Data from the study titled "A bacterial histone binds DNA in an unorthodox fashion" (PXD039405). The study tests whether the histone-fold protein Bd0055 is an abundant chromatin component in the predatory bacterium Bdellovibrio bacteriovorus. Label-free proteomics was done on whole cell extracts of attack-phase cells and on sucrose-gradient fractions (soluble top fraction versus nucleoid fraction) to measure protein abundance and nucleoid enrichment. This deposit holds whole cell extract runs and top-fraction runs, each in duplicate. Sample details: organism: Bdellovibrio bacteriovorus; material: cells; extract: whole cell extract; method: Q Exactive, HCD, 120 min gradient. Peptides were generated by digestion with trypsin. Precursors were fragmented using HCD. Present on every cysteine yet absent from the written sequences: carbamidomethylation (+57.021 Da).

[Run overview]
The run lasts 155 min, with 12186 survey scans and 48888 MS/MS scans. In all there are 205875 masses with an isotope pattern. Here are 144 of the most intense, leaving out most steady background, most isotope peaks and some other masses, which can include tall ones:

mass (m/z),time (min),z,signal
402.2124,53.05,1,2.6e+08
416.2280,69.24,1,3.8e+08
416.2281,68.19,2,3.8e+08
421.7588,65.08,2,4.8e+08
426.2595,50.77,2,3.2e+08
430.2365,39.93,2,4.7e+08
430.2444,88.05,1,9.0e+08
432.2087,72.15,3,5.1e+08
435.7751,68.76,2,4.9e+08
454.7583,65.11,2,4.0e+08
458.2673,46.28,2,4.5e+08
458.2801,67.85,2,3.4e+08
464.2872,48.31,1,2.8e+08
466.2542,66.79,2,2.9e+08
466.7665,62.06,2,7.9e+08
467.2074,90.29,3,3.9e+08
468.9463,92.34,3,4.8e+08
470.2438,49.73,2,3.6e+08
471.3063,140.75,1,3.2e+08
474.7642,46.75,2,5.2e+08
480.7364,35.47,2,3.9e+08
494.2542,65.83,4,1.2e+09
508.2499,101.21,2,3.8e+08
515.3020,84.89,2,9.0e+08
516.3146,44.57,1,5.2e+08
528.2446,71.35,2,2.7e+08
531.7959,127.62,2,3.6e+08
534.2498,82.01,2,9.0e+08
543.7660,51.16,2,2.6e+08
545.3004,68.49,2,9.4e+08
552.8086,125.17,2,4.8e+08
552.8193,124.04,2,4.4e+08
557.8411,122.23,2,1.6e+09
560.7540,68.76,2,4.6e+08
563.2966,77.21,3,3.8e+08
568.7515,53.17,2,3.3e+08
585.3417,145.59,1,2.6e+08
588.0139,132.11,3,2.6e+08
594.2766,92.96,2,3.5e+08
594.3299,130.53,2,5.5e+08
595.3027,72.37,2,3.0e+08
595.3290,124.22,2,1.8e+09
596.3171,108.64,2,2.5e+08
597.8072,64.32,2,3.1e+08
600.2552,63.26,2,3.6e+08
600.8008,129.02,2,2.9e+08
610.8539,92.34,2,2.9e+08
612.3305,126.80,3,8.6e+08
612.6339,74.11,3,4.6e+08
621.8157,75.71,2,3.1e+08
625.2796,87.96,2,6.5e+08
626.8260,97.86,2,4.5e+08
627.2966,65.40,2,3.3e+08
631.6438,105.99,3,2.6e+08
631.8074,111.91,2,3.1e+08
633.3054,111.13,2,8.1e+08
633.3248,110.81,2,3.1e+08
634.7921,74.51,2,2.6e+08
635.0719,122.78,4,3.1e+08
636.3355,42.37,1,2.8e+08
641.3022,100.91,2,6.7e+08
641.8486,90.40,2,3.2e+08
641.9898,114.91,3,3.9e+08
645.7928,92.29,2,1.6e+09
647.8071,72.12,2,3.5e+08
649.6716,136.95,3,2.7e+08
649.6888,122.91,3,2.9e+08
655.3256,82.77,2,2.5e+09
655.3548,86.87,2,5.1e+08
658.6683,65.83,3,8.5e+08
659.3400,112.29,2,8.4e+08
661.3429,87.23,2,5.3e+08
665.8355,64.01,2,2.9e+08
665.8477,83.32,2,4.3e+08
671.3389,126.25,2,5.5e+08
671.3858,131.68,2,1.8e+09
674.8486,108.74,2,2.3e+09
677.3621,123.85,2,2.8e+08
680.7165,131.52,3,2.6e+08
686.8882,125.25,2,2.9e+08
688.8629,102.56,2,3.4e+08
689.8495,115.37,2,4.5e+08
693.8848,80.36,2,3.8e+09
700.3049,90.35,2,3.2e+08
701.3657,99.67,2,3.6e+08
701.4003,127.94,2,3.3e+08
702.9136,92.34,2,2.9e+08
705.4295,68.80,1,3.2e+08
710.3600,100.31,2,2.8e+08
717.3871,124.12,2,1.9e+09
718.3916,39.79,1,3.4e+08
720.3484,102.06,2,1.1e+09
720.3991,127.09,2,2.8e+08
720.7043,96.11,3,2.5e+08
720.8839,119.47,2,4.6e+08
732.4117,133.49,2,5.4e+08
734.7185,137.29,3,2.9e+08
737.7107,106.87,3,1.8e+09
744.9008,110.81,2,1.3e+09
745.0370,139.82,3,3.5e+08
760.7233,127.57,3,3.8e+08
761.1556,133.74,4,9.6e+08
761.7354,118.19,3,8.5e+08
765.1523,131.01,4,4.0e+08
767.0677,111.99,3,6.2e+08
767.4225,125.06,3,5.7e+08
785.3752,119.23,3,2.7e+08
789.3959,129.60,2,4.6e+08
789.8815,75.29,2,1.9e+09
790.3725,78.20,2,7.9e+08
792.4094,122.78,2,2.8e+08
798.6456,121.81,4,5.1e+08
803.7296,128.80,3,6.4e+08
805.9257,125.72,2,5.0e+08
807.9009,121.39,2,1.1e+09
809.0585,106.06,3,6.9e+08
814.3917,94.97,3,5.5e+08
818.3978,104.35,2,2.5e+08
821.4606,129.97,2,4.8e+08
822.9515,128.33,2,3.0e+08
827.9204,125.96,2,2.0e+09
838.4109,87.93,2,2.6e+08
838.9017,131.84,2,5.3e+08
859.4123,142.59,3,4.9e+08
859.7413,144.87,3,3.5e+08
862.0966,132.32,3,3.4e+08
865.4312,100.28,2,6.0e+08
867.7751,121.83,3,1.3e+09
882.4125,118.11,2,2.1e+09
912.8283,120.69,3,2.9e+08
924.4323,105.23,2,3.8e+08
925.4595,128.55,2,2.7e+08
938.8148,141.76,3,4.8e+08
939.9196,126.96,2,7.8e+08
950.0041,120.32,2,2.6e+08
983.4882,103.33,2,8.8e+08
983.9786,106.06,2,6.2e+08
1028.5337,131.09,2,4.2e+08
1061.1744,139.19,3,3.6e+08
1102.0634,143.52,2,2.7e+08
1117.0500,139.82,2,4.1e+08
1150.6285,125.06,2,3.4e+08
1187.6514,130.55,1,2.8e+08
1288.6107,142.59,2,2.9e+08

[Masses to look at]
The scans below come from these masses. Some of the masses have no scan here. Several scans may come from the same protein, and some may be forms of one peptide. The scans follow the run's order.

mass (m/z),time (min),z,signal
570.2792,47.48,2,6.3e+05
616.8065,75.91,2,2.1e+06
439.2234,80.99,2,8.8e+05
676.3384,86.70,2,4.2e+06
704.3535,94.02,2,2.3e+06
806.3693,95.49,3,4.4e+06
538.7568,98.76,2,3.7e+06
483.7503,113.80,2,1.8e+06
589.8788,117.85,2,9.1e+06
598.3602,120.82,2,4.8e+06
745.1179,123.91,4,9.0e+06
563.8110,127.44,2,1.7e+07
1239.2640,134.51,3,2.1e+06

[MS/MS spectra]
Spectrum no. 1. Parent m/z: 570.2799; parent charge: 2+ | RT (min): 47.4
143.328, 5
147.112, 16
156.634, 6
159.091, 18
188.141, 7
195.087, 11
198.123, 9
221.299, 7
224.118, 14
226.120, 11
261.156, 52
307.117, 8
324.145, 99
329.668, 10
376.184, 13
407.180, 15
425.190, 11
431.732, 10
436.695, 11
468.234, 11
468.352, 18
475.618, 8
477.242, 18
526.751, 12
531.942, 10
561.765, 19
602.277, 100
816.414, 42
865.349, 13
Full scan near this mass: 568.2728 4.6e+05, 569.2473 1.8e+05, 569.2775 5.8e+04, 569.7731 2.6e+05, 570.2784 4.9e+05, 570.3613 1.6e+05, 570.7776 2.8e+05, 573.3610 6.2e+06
Possible identities:
1) WHTIPEDNK, 0.99
Annotation: 602.28: y5, 324.15: b2, 261.16: y2, 816.41: y7, 561.77: parent-NH3++, 477.24: y8++, 159.09: immonium W, 147.11: y1, 407.18: b3-H2O, 376.18: y3, 425.19: b3, 468.23: y8-H2O++

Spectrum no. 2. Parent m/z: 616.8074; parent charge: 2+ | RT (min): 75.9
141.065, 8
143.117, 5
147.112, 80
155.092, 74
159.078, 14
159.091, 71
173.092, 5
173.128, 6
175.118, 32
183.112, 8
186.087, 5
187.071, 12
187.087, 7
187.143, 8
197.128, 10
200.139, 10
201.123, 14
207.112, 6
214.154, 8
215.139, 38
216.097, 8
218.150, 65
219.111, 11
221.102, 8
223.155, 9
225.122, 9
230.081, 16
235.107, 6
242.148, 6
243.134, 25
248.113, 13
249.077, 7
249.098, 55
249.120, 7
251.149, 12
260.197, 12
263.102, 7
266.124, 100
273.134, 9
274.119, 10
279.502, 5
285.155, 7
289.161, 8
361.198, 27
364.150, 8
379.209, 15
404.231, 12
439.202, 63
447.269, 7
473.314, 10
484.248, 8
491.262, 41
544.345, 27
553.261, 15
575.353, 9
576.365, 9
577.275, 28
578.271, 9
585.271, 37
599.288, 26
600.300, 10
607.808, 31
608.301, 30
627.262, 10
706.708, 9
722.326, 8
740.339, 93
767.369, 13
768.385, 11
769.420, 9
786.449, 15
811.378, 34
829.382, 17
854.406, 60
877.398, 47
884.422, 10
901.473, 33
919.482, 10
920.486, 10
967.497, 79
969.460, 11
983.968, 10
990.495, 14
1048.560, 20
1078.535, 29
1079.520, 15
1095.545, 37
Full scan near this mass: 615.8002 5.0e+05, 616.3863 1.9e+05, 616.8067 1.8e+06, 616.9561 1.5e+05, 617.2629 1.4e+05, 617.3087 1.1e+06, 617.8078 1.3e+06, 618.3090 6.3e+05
Possible identities:
1) HQISFESWAK, 0.99
Annotation: 266.12: b2, 147.11: y1, 967.50: y8, 159.09: immonium W, 218.15: y2, 854.41: y7, 249.10: b2-NH3, 491.26: y4, 1095.55: y9, 811.38: b7-H2O, 607.81: parent-H2O++, 608.30: parent-NH3++, 1078.54: y9-NH3, 361.20: b3-H2O, 829.38: b7, 379.21: b3, 201.12: y2-NH3, 248.11: b2-H2O, 767.37: y6, 404.23: y3, 200.14: y2-H2O, 274.12: internal-SW, 484.25: y8++, 214.15: internal-QI-CO, 364.15: internal-SFE, 235.11: internal-SF, 207.11: internal-SF-CO, 242.15: internal-QI

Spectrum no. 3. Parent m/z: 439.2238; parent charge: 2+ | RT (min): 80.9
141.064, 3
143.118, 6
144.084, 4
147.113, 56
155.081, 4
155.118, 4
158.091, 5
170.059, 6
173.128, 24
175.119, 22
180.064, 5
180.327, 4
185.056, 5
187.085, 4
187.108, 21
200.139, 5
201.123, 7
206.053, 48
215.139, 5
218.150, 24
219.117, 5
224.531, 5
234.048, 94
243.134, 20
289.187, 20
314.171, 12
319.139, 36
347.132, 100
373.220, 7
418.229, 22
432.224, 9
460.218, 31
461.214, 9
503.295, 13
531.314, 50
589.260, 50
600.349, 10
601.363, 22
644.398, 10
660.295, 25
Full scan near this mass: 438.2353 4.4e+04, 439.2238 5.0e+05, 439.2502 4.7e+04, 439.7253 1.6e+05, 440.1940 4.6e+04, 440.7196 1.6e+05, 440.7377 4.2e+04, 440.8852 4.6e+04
Possible identities:
1) TNMELAAK, 0.80
2) something unlisted, 0.20
Annotation: 147.11: y1, 531.31: y5, 589.26: b5, 319.14: a3, 660.30: b6, 218.15: y2, 289.19: y3, 243.13: internal-EL, 314.17: internal-ELA, 201.12: y2-NH3, 200.14: y2-H2O, 215.14: internal-EL-CO

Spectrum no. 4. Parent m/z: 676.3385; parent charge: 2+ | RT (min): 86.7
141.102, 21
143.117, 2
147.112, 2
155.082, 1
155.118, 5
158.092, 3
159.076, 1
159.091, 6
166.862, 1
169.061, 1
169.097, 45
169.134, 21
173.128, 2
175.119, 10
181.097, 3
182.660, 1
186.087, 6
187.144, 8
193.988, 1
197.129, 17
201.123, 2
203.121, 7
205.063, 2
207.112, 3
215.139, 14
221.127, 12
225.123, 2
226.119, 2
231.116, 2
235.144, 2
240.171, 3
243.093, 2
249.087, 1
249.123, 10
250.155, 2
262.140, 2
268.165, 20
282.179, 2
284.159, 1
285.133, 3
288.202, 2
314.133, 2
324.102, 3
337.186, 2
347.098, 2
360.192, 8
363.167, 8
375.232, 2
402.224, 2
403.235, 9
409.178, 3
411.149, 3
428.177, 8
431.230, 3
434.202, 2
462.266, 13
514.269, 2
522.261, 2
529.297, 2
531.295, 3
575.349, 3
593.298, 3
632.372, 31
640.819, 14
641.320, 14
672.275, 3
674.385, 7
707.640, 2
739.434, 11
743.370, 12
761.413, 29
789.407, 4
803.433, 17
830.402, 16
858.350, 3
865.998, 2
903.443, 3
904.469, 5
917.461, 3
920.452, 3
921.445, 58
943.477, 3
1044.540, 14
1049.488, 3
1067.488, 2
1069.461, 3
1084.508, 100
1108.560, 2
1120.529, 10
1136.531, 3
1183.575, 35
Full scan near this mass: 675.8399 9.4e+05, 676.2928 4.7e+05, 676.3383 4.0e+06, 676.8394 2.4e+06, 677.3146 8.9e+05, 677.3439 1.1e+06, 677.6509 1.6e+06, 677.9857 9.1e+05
Possible identities:
1) APVYCEGISSLR, 0.99
Annotation: 1084.51: y9, 921.45: y8, 169.10: b2, 1183.58: y10, 632.37: y6, 761.41: y7, 141.10: a2, 169.13: internal-PV-CO, 268.17: b3, 197.13: internal-PV, 641.32: y11++ 13C, 640.82: y11++, 462.27: y4, 175.12: y1, 403.24: a4, 360.19: internal-PVY, 575.35: y5, 431.23: b4, 240.17: a3, 158.09: y1-NH3, 324.10: internal-YC, 250.16: b3-H2O, 201.12: internal-IS, 1067.49: y9-NH3, 288.20: y2, 173.13: internal-IS-CO, 375.23: y3
Probably co-isolated: VMAEMDGETIVR, 2+, precursor 675.82. Ions: 231.12: b2, 674.39: y6, 789.41: y7, 920.45: y8, 1049.49: y9, 1120.53: y10

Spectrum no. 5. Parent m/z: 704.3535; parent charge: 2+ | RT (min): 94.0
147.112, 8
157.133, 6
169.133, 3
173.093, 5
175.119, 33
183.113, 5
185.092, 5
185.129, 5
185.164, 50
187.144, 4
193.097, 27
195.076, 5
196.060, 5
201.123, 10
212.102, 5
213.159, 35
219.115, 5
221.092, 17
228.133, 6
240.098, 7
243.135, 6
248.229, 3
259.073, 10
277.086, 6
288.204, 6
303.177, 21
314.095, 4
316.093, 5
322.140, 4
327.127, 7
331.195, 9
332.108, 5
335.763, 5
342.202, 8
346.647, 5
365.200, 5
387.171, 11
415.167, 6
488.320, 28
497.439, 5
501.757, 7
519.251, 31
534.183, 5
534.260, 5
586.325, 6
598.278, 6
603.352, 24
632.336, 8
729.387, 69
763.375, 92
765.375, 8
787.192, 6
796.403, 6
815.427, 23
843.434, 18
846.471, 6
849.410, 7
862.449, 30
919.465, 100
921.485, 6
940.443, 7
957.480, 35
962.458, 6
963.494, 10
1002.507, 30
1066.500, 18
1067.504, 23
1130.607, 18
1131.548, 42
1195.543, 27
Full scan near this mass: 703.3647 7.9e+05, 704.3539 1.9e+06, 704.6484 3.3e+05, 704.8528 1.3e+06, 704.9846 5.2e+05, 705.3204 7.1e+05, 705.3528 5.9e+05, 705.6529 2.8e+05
Possible identities:
1) VLEM[Oxidation]GVCDSILR, 0.99
Annotation: 919.47: y8, 763.38: y6, 185.16: a2, 1131.55: y10-CH4SO, 213.16: b2, 175.12: y1, 1002.51: y9-CH4SO, 862.45: y7, 488.32: y4, 1195.54: y10, 603.35: y5, 1067.50: y9 13C, 1066.50: y9, 259.07: internal-EM[Oxidation]-H2O, 201.12: internal-SI, 342.20: b3, 288.20: y2, 598.28: y10++, 277.09: internal-EM[Oxidation], 243.14: internal-LE, 586.33: y5-NH3, 183.11: internal-SI-H2O
Probably co-isolated: GYTDDTGSQMVNNPLSEQR, 3+, precursor 704.65. Ions: 221.09: b2, 303.18: y2, 322.14: b3, 519.25: y4, 632.34: y5, 729.39: y6, 843.43: y7, 957.48: y8

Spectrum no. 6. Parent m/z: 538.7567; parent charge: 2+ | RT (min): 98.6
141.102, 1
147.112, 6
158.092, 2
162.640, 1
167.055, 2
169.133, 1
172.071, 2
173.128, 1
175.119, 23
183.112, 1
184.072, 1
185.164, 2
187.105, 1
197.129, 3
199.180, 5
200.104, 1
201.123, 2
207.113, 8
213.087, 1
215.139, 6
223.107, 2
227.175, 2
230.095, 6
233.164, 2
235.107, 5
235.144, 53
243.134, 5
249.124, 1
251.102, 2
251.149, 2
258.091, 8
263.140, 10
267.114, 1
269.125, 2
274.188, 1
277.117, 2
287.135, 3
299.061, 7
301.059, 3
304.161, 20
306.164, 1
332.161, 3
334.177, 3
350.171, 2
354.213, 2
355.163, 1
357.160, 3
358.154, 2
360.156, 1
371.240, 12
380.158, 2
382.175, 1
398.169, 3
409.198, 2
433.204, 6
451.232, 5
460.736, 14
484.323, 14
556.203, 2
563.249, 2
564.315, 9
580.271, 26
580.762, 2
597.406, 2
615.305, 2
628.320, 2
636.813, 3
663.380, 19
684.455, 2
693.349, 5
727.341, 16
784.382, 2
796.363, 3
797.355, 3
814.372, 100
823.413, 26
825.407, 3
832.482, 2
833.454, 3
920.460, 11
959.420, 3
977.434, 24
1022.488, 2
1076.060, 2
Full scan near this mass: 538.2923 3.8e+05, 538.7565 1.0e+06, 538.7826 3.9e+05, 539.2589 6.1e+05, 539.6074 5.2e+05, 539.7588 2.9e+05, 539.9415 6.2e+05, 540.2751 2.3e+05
Possible identities:
1) VYSFFEER, 0.99
Annotation: 814.37: y6, 235.14: a2, 580.27: y4, 977.43: y7, 175.12: y1, 304.16: y2, 727.34: y5, 263.14: b2, 207.11: internal-SF-CO, 433.20: y3, 235.11: internal-SF, 332.16: b3-H2O, 398.17: internal-YSF, 796.36: y6-H2O, 287.14: y2-NH3, 959.42: y7-H2O, 563.25: y4-NH3, 158.09: y1-NH3, 380.16: internal-YSF-H2O, 277.12: internal-FE, 223.11: internal-YS-CO, 350.17: b3, 251.10: internal-YS, 382.18: internal-SFF, 249.12: internal-FE-CO

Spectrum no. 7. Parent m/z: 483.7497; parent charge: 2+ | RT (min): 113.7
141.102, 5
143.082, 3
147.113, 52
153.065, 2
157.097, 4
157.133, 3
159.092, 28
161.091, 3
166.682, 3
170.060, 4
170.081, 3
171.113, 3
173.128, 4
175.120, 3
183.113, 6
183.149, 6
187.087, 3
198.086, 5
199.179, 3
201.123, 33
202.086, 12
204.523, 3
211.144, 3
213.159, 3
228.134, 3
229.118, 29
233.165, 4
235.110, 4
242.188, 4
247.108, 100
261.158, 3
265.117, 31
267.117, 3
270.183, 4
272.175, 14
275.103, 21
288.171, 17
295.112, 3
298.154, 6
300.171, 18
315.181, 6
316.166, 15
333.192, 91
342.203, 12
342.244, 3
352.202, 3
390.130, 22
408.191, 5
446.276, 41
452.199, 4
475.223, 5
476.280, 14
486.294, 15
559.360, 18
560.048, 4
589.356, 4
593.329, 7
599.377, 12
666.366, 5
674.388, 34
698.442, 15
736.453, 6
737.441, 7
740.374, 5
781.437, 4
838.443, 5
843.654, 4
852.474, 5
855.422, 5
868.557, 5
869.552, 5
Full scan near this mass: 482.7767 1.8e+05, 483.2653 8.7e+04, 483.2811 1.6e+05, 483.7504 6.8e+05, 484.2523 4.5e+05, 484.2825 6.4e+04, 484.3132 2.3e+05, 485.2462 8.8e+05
Possible identities:
1) EYDLLWK, 0.95
Annotation: 333.19: y2, 147.11: y1, 446.28: y3, 674.39: y5, 201.12: internal-DL-CO, 265.12: a2, 229.12: internal-DL, 159.09: immonium W, 390.13: b3-H2O, 275.10: b2-H2O, 300.17: internal-LW, 559.36: y4, 316.17: y2-NH3, 272.18: internal-LW-CO, 342.20: internal-DLL, 315.18: y2-H2O

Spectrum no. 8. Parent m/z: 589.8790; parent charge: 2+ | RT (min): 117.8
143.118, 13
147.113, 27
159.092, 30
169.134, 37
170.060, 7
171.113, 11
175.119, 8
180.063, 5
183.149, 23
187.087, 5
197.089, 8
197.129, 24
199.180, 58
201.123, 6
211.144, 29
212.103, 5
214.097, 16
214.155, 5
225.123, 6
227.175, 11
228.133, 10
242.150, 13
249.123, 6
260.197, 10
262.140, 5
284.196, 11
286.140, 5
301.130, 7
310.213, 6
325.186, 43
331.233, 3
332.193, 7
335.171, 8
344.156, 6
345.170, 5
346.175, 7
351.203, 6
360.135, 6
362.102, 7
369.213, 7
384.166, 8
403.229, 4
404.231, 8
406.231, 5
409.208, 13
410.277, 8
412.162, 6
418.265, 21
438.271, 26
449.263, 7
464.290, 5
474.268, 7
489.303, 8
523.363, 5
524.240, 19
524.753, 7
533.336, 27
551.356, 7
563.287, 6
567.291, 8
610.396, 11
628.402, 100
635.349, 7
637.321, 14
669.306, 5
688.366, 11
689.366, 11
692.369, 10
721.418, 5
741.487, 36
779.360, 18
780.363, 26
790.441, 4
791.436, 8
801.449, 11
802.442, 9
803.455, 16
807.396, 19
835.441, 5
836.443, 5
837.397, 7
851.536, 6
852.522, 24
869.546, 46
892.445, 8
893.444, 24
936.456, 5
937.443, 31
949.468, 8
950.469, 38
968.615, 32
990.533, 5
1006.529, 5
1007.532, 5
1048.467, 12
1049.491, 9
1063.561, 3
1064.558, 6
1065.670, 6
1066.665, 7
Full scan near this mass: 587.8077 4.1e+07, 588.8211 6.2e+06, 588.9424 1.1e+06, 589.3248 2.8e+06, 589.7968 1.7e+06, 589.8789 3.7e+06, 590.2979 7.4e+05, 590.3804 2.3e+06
Possible identities:
1) LPVQIPLGTLK, 0.99
Annotation: 628.40: y6, 869.55: y8, 325.19: internal-PVQ, 741.49: y7, 968.62: y9, 211.14: b2, 147.11: y1, 533.34: y10++, 438.27: b4, 852.52: y8-NH3, 183.15: a2, 418.27: y4, 610.40: y6-H2O, 260.20: y2, 410.28: a4, 1066.67: y10 13C, 551.36: b5, 369.21: internal-PLGT, 851.54: y8-H2O, 1065.67: y10, 310.21: b3, 523.36: a5

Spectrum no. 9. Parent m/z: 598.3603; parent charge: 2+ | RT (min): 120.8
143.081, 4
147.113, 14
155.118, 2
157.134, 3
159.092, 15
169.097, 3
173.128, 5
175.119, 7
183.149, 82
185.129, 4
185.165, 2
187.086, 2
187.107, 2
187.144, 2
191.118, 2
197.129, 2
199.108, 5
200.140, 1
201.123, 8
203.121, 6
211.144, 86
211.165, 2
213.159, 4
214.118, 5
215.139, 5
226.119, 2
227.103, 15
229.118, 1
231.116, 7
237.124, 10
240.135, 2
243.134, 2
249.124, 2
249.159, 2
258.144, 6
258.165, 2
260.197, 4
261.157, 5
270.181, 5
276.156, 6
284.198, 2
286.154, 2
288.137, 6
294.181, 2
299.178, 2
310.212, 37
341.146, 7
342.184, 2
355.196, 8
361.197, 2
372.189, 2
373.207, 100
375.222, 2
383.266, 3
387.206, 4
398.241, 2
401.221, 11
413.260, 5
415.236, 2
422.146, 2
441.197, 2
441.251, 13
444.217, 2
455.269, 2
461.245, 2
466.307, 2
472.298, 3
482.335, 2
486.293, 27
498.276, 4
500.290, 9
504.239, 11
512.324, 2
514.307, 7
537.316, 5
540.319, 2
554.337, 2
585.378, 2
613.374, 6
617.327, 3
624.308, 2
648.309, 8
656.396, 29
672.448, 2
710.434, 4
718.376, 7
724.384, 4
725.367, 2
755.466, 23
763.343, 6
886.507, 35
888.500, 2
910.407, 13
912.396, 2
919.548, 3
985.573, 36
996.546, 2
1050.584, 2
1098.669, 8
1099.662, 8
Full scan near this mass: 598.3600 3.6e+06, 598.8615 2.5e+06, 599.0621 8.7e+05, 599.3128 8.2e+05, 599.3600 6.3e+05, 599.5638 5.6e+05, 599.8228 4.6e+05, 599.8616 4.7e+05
Possible identities:
1) PLVMVGILPEK, 0.99
Annotation: 373.21: y3, 211.14: b2, 183.15: a2, 310.21: b3, 985.57: y9, 886.51: y8, 656.40: y6, 486.29: y4, 755.47: y7, 227.10: internal-PE, 147.11: y1, 441.25: b4, 401.22: internal-MVGI, 1098.67: y10, 355.20: y3-H2O, 231.12: internal-VM, 276.16: y2, 288.14: internal-MVG, 203.12: internal-VM-CO, 258.14: y2-H2O, 270.18: internal-VGI, 199.11: internal-PE-CO, 413.26: a4, 710.43: b7, 213.16: internal-LV, 387.21: internal-VMVG, 383.27: internal-VGIL, 512.32: a5, 540.32: b5, 185.17: internal-LV-CO, 284.20: internal-GIL

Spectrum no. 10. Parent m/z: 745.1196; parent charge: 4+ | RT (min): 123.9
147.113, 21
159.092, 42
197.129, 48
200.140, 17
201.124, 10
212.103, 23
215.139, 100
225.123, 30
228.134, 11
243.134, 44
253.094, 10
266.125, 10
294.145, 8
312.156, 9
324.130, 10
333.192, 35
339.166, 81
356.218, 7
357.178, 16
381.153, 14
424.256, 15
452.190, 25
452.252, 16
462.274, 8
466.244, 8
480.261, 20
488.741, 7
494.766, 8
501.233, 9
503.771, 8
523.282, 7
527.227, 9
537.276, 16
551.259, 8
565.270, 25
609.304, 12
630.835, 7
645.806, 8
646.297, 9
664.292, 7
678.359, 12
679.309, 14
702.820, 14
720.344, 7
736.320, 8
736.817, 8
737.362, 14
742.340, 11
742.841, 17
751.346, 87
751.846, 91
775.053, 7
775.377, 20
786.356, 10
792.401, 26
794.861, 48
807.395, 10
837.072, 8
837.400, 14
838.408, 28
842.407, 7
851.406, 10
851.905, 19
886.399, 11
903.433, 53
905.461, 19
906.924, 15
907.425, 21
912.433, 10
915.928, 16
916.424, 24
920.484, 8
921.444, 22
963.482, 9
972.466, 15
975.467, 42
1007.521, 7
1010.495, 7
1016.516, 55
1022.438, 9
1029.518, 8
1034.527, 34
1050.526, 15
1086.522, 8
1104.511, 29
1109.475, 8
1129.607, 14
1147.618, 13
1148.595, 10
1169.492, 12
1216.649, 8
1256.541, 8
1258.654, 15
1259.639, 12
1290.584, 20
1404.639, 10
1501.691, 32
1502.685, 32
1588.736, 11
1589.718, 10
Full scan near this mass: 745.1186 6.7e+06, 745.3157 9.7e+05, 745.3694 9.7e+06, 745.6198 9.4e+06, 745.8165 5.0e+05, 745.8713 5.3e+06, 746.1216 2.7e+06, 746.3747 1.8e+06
Possible identities:
1) ELNLADHQIIELSPNWEHTQEFWK, 0.98
Annotation: 215.14: a2, 751.85: y11++ 13C, 751.35: y11++, 339.17: b3-H2O, 1016.52: b9-H2O, 903.43: b8-H2O, 794.86: y12++, 243.13: b2, 975.47: y7, 159.09: immonium W, 333.19: y2, 1034.53: b9, 1502.69: y11 13C, 1501.69: y11, 225.12: b2-H2O, 1104.51: y8, 838.41: y6, 452.19: internal-ADHQ, 916.42: y14++ 13C, 212.10: internal-PN, 921.44: b8, 147.11: y1, 907.43: y14-H2O++ 13C, 1290.58: y9, 480.26: y3, 775.38: b7-H2O, 851.91: y13++ 13C, 200.14: internal-LN-CO, 742.84: y11-NH3++, 452.25: b4-H2O, 915.93: y14++, 357.18: b3, 972.47: y15++, 906.92: y14-H2O++, 1258.65: b11-H2O, 737.36: y5, 1129.61: b10-H2O, 702.82: y10++, 381.15: internal-DHQ, 1147.62: b10, 609.30: y4, 1259.64: b11-NH3, 228.13: internal-LN, 742.34: y11-H2O++, 851.41: y13++, 1404.64: y10, 253.09: internal-DH, 201.12: internal-LS, 266.13: internal-HQ, 324.13: internal-ADH, 786.36: y12-NH3++, 501.23: y11+++, 527.23: internal-PNWE, 645.81: y9++, 842.41: y13-H2O++, 720.34: y5-NH3, 523.28: b5-H2O, 356.22: internal-IIE

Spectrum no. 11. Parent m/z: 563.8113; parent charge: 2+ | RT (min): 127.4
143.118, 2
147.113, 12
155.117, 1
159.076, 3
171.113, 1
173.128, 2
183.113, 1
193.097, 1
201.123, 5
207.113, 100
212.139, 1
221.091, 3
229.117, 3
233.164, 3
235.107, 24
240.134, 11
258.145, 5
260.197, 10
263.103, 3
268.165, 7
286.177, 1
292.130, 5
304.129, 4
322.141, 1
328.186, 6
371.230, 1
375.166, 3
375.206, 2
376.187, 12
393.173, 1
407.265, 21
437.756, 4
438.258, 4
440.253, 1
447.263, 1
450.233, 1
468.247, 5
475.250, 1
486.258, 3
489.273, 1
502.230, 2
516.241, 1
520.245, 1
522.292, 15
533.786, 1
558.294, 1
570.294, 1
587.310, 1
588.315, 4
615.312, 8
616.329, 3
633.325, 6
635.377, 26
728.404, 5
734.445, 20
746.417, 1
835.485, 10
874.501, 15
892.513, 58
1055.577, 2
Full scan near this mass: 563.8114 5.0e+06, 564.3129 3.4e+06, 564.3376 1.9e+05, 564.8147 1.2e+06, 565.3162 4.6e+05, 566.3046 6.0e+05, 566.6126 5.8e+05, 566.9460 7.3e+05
Possible identities:
1) AYGTVLDFLK, 0.99
Annotation: 207.11: a2, 892.51: y8, 635.38: y5, 235.11: b2, 407.27: y3, 734.45: y6, 522.29: y4, 874.50: y8-H2O, 376.19: internal-LDF, 147.11: y1, 240.13: internal-GTV-H2O, 260.20: y2, 835.49: y7, 328.19: internal-VLD, 292.13: b3, 258.15: internal-GTV, 201.12: internal-TV, 438.26: y8-H2O++ 13C, 437.76: y8-H2O++, 304.13: internal-YGT-H2O, 221.09: internal-YG, 263.10: internal-DF, 159.08: internal-GT, 229.12: internal-LD, 375.17: b4-H2O, 173.13: internal-TV-CO, 1055.58: y9, 193.10: internal-YG-CO, 393.17: b4, 322.14: internal-YGT, 371.23: internal-GTVL, 183.11: internal-TV-H2O, 489.27: internal-LDFL

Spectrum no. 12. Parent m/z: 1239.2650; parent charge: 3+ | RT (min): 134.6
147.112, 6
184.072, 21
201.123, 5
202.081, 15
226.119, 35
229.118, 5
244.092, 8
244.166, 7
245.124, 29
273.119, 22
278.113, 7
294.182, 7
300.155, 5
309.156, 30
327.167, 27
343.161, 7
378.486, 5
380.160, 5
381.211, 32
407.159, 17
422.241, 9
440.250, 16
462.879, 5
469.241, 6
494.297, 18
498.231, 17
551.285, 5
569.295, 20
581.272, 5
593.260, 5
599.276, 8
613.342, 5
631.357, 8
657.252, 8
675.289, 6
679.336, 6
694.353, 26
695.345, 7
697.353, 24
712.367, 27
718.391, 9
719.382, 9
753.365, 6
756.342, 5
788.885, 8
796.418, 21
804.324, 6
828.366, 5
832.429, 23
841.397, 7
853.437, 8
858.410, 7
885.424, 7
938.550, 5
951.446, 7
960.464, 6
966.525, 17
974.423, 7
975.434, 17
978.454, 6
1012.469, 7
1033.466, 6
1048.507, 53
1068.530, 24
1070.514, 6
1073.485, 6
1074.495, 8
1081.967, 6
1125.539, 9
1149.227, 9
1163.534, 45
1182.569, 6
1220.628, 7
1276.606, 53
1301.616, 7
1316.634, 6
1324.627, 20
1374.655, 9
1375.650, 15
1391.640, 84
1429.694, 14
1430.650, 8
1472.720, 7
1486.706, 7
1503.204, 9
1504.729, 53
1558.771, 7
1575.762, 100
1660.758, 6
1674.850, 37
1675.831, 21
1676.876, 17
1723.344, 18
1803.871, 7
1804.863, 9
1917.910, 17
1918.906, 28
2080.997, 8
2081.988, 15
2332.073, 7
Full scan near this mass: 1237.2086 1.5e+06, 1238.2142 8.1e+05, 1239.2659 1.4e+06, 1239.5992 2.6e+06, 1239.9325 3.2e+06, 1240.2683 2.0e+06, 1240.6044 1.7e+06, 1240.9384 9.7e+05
Possible identities:
1) GSGAPQTIEQVGIFSYYNEVALDLDSENSHLSFK, 0.99
Annotation: 1575.76: y14, 1391.64: y12, 1504.73: y13, 1048.51: y9, 1276.61: y11, 1163.53: y10, 1674.85: y15, 226.12: internal-PQ, 381.21: y3, 309.16: internal-PQT-H2O, 245.12: a4, 1918.91: y17 13C, 327.17: internal-PQT, 712.37: b8, 694.35: b8-H2O, 697.35: internal-PQTIEQ, 1068.53: b11, 832.43: y7, 273.12: b4, 184.07: b3-H2O, 1324.63: y23++, 569.30: internal-PQTIE, 494.30: y4, 407.16: internal-YNE, 498.23: b6, 1917.91: y17, 440.25: internal-PQTI, 2081.99: y18 13C, 202.08: b3, 1429.69: y25-NH3++, 1804.86: y16 13C, 718.39: y6, 1125.54: b12, 244.09: internal-NE, 2081.00: y18, 599.28: b7, 631.36: y5, 841.40: b9, 1472.72: b15, 278.11: internal-YN, 1803.87: y16, 1220.63: b13-H2O, 1486.71: y13-H2O, 294.18: y2, 695.35: b8-NH3, 951.45: b10-H2O, 343.16: internal-NEV, 147.11: y1, 613.34: y5-H2O, 201.12: internal-LS, 300.16: internal-EVA, 229.12: internal-EV, 581.27: b7-H2O

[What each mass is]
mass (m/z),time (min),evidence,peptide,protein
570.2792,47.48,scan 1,WHTIPEDNK,menD
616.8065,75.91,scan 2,HQISFESWAK,menD
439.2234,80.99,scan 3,TNMELAAK (uncertain),"menD, if the peptide is right"
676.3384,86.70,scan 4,APVYCEGISSLR,menD
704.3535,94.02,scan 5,VLEM[Oxidation]GVCDSILR,menD
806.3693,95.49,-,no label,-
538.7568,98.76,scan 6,VYSFFEER,menD
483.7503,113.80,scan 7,EYDLLWK,menD
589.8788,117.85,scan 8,LPVQIPLGTLK,menD
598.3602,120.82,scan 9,PLVMVGILPEK,menD
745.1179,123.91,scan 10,ELNLADHQIIELSPNWEHTQEFWK,menD
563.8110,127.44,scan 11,AYGTVLDFLK,menD
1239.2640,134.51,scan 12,GSGAPQTIEQVGIFSYYNEVALDLDSENSHLSFK,menD

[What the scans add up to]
- Scans 1, 2, 4, 5, 6, 7, 8, 9, 10, 11 and 12: 11 peptides of 2-succinyl-5-enolpyruvyl-6-hydroxy-3-cyclohexene-1-carboxylate synthase (menD, Q6MHQ6). These scans cover residues 45-52, 109-142, 179-189, 200-220, 224-235, 255-266, 468-477 and 486-525 of its 526 residues. Scan 3 may belong here too.